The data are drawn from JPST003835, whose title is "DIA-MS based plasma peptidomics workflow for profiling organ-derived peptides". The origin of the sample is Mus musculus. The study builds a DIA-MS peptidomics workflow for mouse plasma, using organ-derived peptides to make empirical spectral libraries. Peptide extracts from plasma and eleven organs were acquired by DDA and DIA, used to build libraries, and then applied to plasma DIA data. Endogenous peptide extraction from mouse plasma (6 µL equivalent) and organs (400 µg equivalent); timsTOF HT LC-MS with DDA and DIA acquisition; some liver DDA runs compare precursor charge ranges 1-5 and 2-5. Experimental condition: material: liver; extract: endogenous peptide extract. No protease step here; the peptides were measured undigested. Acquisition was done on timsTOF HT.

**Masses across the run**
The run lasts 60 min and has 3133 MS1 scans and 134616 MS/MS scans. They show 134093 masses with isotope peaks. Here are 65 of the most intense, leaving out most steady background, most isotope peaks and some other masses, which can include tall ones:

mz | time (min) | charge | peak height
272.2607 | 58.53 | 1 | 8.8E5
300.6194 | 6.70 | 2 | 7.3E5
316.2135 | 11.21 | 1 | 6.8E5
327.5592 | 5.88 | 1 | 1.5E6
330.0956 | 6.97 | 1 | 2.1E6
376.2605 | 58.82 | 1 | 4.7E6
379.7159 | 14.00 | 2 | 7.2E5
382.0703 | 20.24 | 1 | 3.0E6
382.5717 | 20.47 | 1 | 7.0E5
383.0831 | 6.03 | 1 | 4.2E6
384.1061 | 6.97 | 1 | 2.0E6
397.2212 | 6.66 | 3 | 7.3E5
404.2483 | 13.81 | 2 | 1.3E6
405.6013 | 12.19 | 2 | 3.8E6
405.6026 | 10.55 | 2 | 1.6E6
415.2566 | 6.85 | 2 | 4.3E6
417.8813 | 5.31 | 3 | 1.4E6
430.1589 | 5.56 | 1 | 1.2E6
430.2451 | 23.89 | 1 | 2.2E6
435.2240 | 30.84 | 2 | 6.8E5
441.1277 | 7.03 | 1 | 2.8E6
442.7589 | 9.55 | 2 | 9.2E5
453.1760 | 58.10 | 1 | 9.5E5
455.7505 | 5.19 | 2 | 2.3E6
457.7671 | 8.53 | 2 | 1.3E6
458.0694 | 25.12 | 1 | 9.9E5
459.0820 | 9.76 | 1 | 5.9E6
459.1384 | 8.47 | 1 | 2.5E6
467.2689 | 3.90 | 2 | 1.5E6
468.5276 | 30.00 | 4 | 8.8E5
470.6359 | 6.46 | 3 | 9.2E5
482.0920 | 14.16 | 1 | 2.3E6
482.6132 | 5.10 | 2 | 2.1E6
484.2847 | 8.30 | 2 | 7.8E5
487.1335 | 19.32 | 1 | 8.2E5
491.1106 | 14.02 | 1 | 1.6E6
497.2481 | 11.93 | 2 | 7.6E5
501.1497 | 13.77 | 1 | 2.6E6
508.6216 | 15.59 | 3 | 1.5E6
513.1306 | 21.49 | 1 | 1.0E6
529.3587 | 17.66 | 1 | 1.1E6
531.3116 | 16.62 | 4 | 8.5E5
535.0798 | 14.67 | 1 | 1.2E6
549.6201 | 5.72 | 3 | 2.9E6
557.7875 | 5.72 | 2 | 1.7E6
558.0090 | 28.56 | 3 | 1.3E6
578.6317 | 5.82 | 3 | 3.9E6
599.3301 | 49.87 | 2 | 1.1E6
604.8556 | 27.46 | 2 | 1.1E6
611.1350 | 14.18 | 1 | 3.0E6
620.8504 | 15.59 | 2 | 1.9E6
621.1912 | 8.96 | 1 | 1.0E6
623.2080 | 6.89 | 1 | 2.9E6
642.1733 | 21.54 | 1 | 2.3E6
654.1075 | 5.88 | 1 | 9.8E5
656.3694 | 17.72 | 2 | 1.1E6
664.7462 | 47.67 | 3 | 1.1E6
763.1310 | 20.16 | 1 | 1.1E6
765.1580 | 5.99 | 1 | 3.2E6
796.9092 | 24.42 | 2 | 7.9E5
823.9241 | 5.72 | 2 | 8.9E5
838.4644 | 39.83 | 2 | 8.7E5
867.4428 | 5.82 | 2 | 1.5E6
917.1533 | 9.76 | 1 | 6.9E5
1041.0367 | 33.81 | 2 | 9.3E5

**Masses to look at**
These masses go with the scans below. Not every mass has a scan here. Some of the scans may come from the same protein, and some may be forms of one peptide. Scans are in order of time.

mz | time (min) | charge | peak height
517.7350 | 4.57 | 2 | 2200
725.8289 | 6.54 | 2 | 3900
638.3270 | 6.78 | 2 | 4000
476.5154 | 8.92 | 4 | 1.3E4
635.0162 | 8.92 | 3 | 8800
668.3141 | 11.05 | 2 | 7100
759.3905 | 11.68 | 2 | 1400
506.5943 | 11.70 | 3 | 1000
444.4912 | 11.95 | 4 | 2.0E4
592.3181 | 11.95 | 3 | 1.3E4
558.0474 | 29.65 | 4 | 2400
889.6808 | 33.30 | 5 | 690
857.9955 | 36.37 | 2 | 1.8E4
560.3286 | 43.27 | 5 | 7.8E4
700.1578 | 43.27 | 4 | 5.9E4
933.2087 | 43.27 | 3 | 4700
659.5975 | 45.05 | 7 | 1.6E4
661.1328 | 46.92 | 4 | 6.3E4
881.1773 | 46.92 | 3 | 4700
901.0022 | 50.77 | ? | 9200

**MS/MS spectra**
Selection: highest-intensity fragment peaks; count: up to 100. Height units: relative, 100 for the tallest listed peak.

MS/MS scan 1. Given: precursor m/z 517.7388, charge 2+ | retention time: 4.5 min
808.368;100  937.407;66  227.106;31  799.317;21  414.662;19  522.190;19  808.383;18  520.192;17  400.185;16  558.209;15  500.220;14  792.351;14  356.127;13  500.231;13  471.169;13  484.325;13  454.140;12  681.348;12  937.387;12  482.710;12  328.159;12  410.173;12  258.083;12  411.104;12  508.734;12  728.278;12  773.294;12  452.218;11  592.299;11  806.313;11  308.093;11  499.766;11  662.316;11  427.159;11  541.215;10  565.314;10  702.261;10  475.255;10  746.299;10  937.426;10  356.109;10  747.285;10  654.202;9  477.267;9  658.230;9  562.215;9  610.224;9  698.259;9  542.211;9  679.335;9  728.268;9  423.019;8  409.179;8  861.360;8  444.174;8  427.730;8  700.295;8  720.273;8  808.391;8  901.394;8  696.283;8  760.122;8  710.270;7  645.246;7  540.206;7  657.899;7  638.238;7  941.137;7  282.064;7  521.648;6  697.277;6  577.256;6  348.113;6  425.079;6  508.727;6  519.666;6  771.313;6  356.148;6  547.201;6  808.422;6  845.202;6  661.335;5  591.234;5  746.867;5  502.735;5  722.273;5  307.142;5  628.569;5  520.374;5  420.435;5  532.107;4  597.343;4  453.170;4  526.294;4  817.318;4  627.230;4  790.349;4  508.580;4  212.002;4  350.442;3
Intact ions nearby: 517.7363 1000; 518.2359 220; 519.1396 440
Possible peptides:
#1 PEEDSSTAKA - almost certain, 99%
Identified fragments: 227.106 is b2; 356.148 is b3; 453.170 is b4-H2O; 471.169 is b4; 477.267 is y5; 508.727 is prec-H2O++; 558.209 is b5; 627.230 is b6-H2O; 645.246 is b6; 679.335 is y7; 728.278 is b7-H2O; 790.349 is y8-H2O; 799.317 is b8-H2O; 808.368 is y8; 817.318 is b8; 937.407 is y9

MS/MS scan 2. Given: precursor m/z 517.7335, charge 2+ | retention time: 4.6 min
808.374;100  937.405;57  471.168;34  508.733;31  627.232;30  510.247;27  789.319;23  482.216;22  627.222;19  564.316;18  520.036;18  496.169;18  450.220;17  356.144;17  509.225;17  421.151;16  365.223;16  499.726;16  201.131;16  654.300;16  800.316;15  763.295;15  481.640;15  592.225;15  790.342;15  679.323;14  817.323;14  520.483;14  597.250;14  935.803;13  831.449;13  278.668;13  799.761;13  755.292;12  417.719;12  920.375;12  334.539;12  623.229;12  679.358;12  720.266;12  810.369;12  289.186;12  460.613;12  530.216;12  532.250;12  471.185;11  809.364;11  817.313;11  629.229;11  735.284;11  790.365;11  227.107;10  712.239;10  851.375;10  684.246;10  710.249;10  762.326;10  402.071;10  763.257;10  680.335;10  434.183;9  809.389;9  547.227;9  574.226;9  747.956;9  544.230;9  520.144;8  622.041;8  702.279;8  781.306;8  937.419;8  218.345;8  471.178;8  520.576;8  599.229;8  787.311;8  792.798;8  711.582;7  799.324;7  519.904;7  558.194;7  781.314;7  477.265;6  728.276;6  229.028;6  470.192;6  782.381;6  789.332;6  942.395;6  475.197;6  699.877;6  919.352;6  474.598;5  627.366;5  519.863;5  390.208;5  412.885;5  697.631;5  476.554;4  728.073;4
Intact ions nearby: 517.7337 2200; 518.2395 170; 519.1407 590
Same precursor as scan 1 and at about the same time. Shared peaks include scan 1's b3, b4, b8, y5, y7, y8 and y9.
Possible peptides:
#1 PEEDSSTAKA - almost certain, 99%
Identified fragments: 289.186 is y3; 356.144 is b3; 471.168 is b4; 477.265 is y5; 508.733 is prec-H2O++; 509.225 is prec-NH3++; 627.222 is b6-H2O; 679.323 is y7; 728.276 is b7-H2O; 789.319 is a8; 808.374 is y8; 817.323 is b8; 920.375 is y9-NH3; 937.405 is y9

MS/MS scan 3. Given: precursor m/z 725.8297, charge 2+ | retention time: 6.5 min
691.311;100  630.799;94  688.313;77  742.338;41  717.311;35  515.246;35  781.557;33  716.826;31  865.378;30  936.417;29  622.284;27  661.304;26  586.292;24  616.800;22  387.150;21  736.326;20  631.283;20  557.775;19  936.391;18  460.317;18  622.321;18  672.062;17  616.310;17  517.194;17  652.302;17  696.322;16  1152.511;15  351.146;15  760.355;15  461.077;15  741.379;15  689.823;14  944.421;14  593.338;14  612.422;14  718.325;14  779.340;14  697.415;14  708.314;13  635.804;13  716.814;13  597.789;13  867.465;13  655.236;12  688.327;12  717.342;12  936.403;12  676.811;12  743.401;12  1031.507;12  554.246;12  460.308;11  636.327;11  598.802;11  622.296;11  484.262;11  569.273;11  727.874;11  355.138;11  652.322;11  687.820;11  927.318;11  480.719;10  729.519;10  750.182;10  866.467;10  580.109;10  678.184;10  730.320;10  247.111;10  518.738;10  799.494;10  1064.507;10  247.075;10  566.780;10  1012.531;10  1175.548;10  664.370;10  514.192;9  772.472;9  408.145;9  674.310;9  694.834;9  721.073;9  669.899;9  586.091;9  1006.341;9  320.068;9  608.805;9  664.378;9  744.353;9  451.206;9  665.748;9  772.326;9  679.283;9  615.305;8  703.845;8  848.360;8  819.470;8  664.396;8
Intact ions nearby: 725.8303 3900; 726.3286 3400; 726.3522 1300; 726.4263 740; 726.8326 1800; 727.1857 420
Possible peptides:
#1 [Acetyl]-SQEKASSPSGKMDG - almost certain, 99%
Identified fragments: 387.150 is b3; 515.246 is b4; 586.292 is b5; 622.284 is b12-NH3++; 630.799 is b12++; 652.302 is y13-H2O++; 661.304 is y13++; 688.313 is b13++; 691.311 is y7; 716.826 is prec-H2O++; 717.311 is prec-NH3++; 742.338 is b7-H2O; 760.355 is b7; 848.360 is y9-NH3; 865.378 is y9; 936.403 is y10; 944.421 is b9; 1064.507 is y11; 1175.548 is y12-H2O

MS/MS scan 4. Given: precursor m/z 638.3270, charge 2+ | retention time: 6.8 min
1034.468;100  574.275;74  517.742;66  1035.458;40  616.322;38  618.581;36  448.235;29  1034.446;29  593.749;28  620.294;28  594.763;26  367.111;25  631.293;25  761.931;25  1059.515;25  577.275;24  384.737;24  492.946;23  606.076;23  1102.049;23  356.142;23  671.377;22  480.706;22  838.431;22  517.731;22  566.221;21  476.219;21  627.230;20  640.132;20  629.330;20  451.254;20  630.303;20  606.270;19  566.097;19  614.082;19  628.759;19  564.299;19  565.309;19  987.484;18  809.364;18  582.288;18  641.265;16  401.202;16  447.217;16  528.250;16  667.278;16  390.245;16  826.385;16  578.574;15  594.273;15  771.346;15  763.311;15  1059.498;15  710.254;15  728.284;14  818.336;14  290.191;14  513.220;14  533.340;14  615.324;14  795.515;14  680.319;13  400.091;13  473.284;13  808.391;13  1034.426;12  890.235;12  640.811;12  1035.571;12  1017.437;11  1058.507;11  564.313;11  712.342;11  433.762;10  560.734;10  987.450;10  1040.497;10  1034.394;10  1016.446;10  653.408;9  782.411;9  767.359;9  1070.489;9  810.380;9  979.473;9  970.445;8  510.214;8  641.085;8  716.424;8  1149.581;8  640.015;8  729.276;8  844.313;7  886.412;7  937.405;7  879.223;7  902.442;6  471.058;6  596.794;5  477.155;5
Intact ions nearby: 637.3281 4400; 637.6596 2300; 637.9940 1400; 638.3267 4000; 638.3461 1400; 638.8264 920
Against scan 1, the neutral mass is about 241.18 Da heavier. The peaks in common include that scan's y9. Moved by the same mass: scan 1's b4 to 712.342 (b6 here), b6 to 886.412 (b8 here), b8 to 1058.507 (b10 here).
Possible peptides:
#1 KLPEEDSSTAKA - almost certain, 99%
Identified fragments: 451.254 is b4-NH3; 517.731 is y10++; 564.299 is y6; 574.275 is y11++; 629.330 is prec-H2O++; 712.342 is b6; 886.412 is b8; 937.405 is y9; 970.445 is b9-NH3; 987.450 is b9; 1016.446 is y10-H2O; 1017.437 is y10-NH3; 1034.468 is y10; 1040.497 is b10-H2O; 1058.507 is b10

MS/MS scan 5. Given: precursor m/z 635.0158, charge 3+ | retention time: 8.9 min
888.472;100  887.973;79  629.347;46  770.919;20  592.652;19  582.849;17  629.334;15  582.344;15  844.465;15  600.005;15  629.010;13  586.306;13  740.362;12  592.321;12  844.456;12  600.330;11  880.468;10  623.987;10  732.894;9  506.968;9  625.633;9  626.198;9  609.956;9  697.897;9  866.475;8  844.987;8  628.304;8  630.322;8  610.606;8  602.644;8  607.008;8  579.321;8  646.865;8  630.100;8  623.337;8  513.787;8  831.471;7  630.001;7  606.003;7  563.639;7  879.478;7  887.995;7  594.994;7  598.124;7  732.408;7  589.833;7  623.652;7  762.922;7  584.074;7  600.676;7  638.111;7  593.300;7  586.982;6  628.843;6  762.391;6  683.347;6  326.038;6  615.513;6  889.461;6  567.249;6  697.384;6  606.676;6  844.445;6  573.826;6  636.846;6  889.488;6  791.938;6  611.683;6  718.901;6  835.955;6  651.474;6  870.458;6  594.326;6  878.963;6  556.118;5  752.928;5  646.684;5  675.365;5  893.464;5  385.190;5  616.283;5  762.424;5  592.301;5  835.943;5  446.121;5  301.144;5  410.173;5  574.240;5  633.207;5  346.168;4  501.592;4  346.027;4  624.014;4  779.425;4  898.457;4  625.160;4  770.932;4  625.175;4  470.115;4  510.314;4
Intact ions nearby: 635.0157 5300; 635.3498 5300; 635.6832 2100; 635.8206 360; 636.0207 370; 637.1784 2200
Possible peptides:
#1 KSFFTEKRPVNRAVHS - almost certain, 99%
Identified fragments: 573.826 is y10-NH3++; 582.344 is y10++; 582.849 is y10++ isotope; 592.321 is y15+++; 592.652 is y15+++ isotope; 593.300 is b5-H2O; 629.010 is prec-H2O+++; 629.334 is prec-NH3+++; 646.865 is y11++; 683.347 is y6; 697.384 is y12++; 740.362 is b6; 770.919 is y13++; 835.943 is y14-NH3++; 844.456 is y14++; 878.963 is y15-H2O++; 879.478 is y8; 887.973 is y15++; 888.472 is y15++ isotope

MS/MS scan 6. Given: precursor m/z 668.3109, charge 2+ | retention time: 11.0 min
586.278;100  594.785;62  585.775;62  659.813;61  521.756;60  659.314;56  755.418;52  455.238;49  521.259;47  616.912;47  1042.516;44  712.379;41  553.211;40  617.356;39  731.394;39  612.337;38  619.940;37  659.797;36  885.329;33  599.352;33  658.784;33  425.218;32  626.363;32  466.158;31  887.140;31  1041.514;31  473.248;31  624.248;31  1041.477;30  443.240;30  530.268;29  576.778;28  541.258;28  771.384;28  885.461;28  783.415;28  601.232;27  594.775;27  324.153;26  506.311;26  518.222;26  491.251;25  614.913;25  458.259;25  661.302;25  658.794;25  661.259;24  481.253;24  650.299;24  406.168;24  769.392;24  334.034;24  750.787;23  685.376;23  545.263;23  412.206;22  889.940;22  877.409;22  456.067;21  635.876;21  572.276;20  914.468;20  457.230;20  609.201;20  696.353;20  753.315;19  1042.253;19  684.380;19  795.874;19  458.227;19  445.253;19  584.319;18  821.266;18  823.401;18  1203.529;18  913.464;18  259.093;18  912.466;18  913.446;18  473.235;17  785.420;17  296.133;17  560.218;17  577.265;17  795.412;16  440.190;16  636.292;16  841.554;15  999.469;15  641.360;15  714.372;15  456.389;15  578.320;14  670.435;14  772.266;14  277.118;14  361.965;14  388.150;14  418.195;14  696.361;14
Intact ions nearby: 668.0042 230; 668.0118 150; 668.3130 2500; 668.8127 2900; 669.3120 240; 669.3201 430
Possible peptides:
#1 [Gln->pyro-Glu]-QTRSKQAEEEF - almost certain, 99%
Identified fragments: 277.118 is y2-H2O; 406.168 is y3-H2O; 521.259 is b9++; 521.756 is b9++ isotope; 553.211 is y4; 576.778 is b10-H2O++; 577.265 is b10-NH3++; 584.319 is b5; 585.775 is b10++; 624.248 is y5; 659.314 is prec-H2O++; 659.797 is prec-NH3++; 659.813 is prec-H2O++ isotope; 684.380 is a6; 712.379 is b6; 755.418 is a7; 783.415 is b7; 912.466 is b8; 913.464 is b8 isotope; 914.468 is b8 2nd isotope; 1041.514 is b9

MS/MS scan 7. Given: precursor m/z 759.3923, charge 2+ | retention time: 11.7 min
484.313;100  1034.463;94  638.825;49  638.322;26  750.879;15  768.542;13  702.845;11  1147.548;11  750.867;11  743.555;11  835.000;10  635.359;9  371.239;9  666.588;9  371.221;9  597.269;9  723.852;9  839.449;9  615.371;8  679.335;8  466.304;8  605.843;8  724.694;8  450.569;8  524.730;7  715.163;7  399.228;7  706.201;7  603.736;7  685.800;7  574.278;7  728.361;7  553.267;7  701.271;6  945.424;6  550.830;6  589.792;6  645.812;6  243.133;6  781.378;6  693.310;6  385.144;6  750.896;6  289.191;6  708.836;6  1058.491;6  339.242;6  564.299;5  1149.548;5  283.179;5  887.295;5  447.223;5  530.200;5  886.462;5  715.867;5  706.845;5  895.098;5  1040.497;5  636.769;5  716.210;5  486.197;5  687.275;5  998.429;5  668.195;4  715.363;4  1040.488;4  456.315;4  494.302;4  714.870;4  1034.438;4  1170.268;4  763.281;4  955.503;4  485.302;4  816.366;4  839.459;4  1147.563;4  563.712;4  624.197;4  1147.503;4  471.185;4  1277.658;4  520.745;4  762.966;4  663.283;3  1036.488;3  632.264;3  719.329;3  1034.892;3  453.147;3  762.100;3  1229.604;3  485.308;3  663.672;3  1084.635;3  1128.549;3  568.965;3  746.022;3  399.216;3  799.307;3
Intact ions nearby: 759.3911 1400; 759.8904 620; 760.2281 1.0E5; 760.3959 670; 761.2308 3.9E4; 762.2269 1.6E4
Relative to scan 4, the neutral mass is about 242.13 Da heavier. Shared peaks include that scan's y6, y10 and y11++. Shifted by that mass: scan 4's b8 to 1128.549 (b10 here), b9 to 1229.604 (b11 here).
Possible peptides:
#1 LEKLPEEDSSTAKA - almost certain, 99%
Identified fragments: 243.133 is b2; 289.191 is y3; 339.242 is int(KLP); 456.315 is a4; 466.304 is b4-H2O; 484.313 is b4; 564.299 is y6; 574.278 is y11++; 638.322 is y12++; 679.335 is y7; 702.845 is y13++; 714.870 is b13++; 750.879 is prec-NH3++; 839.449 is b7; 1034.463 is y10; 1128.549 is b10; 1147.548 is y11; 1229.604 is b11

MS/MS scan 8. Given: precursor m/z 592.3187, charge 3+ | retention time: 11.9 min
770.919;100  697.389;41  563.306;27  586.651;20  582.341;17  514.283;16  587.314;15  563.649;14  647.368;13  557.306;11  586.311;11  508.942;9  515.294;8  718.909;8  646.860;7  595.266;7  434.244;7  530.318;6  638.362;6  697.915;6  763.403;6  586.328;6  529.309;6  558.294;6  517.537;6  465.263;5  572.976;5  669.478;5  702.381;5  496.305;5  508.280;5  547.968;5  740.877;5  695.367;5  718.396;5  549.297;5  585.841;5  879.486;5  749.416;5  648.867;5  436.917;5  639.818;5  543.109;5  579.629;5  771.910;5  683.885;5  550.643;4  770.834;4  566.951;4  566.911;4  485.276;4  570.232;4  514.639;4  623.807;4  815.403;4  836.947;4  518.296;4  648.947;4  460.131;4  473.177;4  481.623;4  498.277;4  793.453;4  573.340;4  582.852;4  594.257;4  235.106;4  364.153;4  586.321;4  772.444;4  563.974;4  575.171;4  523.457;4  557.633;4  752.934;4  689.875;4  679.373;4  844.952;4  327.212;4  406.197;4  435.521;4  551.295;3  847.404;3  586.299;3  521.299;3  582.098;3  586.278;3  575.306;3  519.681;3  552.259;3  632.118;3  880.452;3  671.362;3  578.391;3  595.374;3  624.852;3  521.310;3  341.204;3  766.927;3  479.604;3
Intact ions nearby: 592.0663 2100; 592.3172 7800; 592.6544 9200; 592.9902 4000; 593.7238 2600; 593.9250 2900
Relative to scan 5, the neutral mass is about 128.09 Da lighter. Shared peaks include scan 5's y8, y10++, y11++, y12++ and y13++.
Possible peptides:
#1 SFFTEKRPVNRAVHS - almost certain, 99%
Identified fragments: 235.106 is b2; 327.212 is int(RAV); 465.263 is y12+++; 514.283 is y13+++; 515.294 is int(TEKR); 518.296 is y9++; 551.295 is y5-H2O; 563.306 is y14+++; 573.340 is y10-H2O++; 582.341 is y10++; 586.311 is prec-H2O+++; 586.651 is prec-NH3+++; 594.257 is b5-H2O; 646.860 is y11++; 697.389 is y12++; 766.927 is b13++; 770.919 is y13++; 879.486 is y8

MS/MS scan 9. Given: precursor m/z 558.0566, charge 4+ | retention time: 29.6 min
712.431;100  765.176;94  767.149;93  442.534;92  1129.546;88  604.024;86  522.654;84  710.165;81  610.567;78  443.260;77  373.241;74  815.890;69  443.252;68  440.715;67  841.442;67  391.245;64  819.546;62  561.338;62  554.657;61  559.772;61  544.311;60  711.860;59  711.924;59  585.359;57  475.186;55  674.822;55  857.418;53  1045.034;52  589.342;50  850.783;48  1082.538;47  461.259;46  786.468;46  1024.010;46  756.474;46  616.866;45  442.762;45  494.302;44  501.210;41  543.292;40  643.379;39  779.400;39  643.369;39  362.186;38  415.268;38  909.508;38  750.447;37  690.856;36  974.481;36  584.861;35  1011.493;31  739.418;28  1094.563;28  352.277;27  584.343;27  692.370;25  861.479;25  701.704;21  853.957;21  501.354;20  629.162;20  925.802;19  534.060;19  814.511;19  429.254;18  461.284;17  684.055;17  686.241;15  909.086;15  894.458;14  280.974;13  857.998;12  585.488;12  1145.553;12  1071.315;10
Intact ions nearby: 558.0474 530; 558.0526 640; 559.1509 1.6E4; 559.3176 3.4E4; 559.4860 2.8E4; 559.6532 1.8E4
Possible peptides: unidentified

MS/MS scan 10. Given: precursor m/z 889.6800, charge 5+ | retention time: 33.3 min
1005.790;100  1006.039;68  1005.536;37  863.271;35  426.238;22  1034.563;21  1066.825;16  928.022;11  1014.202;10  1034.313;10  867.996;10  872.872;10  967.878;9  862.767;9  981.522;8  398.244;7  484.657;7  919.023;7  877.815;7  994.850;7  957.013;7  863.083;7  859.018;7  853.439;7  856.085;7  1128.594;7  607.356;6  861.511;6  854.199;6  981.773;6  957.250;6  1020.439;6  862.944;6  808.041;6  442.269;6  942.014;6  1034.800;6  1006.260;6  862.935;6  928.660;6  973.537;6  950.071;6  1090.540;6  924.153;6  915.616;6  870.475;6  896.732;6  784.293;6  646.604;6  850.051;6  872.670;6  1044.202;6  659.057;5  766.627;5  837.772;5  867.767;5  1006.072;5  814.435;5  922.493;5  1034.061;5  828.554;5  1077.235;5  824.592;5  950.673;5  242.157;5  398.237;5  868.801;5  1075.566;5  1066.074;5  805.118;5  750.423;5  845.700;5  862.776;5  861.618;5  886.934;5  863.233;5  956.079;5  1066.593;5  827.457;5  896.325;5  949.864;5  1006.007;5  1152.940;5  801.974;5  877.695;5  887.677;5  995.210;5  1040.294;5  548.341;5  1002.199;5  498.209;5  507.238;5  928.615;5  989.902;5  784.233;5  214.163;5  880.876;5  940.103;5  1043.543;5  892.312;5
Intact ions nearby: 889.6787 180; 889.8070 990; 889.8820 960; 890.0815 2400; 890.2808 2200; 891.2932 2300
Possible peptides: none found

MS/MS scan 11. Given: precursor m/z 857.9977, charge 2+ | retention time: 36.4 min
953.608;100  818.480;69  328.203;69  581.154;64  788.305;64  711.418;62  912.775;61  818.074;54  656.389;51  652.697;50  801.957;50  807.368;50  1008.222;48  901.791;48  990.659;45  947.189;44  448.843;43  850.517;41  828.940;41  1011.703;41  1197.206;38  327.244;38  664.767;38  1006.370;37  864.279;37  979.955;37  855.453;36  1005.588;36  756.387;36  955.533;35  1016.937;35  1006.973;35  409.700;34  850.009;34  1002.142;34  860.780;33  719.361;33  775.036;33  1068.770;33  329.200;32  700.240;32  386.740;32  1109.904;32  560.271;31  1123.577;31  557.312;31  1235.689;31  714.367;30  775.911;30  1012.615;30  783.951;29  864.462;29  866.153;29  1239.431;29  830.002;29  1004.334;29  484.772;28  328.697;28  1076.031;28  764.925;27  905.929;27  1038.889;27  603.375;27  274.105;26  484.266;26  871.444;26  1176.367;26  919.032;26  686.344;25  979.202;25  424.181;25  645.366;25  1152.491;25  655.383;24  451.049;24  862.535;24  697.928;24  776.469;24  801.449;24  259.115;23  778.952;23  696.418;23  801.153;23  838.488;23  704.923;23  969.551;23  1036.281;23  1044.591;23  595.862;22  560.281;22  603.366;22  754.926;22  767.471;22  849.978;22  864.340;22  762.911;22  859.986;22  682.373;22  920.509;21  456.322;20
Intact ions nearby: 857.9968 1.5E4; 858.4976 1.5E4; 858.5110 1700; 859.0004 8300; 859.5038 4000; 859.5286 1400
Possible peptides: not identified

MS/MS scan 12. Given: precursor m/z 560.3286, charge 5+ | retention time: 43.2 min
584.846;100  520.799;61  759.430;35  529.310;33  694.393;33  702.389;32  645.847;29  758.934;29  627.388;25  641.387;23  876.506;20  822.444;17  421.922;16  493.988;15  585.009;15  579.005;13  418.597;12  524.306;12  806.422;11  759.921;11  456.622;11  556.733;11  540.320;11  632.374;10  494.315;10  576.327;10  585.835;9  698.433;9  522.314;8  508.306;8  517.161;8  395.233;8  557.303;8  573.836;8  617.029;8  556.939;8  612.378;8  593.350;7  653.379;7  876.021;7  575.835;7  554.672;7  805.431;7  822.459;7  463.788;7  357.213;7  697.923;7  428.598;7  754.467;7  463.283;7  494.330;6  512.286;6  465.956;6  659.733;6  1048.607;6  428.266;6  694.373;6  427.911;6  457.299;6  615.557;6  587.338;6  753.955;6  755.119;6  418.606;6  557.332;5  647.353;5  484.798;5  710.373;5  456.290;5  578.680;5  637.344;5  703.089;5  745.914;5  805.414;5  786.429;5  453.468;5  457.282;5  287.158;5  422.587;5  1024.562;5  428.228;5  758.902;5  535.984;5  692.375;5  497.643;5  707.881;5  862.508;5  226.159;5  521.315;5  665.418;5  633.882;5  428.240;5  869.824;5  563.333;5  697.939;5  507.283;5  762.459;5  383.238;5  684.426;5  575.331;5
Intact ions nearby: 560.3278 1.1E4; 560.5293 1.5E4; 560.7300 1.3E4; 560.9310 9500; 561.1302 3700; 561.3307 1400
Possible peptides:
#1 RGLTERVLDKILIENPKQWLTFK - almost certain, 99%
Identified fragments: 357.213 is b6++; 395.233 is y3; 428.228 is int(QWL); 428.266 is b4; 463.283 is b8++; 463.788 is b8++ isotope; 508.306 is y4; 512.286 is b9-NH3++; 520.799 is b9++; 524.306 is y8++; 529.310 is a5; 556.733 is prec-H2O^5; 557.303 is b5; 575.835 is b10-H2O++; 576.327 is b10-NH3++; 584.846 is b10++; 632.374 is b11-H2O++; 637.344 is y10-NH3++; 641.387 is b11++; 645.847 is y10++; 653.379 is int(PKQWL); 694.393 is y5; 697.923 is b12++; 702.389 is y11++; 754.467 is b13++; 758.934 is y12++; 759.430 is y12++ isotope; 805.431 is y6-NH3; 822.444 is y6; 876.021 is b15++

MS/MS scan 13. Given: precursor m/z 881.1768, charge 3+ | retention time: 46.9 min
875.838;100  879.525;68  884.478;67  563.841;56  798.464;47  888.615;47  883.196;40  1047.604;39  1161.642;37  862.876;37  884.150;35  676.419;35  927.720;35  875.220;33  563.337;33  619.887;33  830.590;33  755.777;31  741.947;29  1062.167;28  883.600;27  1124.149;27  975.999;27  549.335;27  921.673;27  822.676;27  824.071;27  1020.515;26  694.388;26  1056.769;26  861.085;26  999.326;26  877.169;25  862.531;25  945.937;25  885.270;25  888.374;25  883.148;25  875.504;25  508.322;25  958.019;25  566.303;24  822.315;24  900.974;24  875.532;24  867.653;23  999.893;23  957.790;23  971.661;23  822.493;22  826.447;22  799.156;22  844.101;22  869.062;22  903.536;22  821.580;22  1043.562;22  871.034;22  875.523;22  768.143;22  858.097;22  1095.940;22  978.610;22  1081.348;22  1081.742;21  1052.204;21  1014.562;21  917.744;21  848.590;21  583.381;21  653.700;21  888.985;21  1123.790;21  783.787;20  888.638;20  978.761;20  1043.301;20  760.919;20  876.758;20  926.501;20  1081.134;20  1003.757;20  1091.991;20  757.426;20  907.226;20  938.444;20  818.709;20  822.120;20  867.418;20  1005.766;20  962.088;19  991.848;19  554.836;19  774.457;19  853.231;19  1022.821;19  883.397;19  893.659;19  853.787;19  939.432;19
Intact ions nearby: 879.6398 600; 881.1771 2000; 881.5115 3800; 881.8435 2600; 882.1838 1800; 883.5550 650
Compared with scan 12, this peptide measures about 156.10 Da lighter. Shared peaks include that scan's y5. Moved by the same mass, divided by the ion's charge: scan 12's b11++ to 563.337 (b10++ here), b12++ to 619.887 (b11++ here), b13++ to 676.419 (b12++ here).
Possible peptides:
#1 GLTERVLDKILIENPKQWLTFK - highly likely, 90%
Identified fragments: 508.322 is y4; 563.337 is b10++; 619.887 is b11++; 676.419 is b12++; 694.388 is y5; 875.504 is prec-NH3+++; 879.525 is y14++; 884.478 is b8; 1047.604 is y8; 1124.149 is b19++; 1161.642 is y9

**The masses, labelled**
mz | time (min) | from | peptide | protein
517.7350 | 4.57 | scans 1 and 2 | PEEDSSTAKA | Mocs1
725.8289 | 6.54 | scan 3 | [Acetyl]-SQEKASSPSGKMDG | Tars1
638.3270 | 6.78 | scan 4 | KLPEEDSSTAKA | Mocs1
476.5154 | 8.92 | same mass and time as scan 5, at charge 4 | KSFFTEKRPVNRAVHS | Tmed3
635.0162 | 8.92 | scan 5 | KSFFTEKRPVNRAVHS | Tmed3
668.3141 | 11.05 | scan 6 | [Gln->pyro-Glu]-QTRSKQAEEEF | Tars1
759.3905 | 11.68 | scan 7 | LEKLPEEDSSTAKA | Mocs1
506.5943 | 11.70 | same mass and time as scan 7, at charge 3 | LEKLPEEDSSTAKA | Mocs1
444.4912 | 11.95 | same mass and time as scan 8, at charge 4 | SFFTEKRPVNRAVHS | Tmed3
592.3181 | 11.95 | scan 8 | SFFTEKRPVNRAVHS | Tmed3
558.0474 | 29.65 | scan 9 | unlabelled | -
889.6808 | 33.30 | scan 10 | unlabelled | -
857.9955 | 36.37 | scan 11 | unlabelled | -
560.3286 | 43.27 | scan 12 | RGLTERVLDKILIENPKQWLTFK | Pter
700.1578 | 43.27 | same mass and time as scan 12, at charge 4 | RGLTERVLDKILIENPKQWLTFK | Pter
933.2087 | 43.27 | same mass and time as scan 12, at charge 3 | RGLTERVLDKILIENPKQWLTFK | Pter
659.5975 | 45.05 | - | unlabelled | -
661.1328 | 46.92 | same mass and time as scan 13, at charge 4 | GLTERVLDKILIENPKQWLTFK | Pter
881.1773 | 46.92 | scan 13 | GLTERVLDKILIENPKQWLTFK | Pter
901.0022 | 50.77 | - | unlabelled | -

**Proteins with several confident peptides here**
- Scans 1, 2, 4 and 7: 3 peptides of Molybdenum cofactor biosynthesis protein 1 (Mocs1, Q5RKZ7). These scans cover residues 278-291 of its 636 residues.
- Scans 3 and 6: 2 peptides of Threonine--tRNA ligase 1, cytoplasmic (Tars1, Q9D0R2). These scans cover residues 2-15 and 712-722 of its 722 residues.
- Scans 5 and 8: 2 peptides of Transmembrane emp24 domain-containing protein 3 (Tmed3, Q78IS1). These scans cover residues 206-221 of its 221 residues.
- Scans 12 and 13: 2 peptides of N-acetyltaurine hydrolase (Pter, Q60866). These scans cover residues 327-349 of its 349 residues.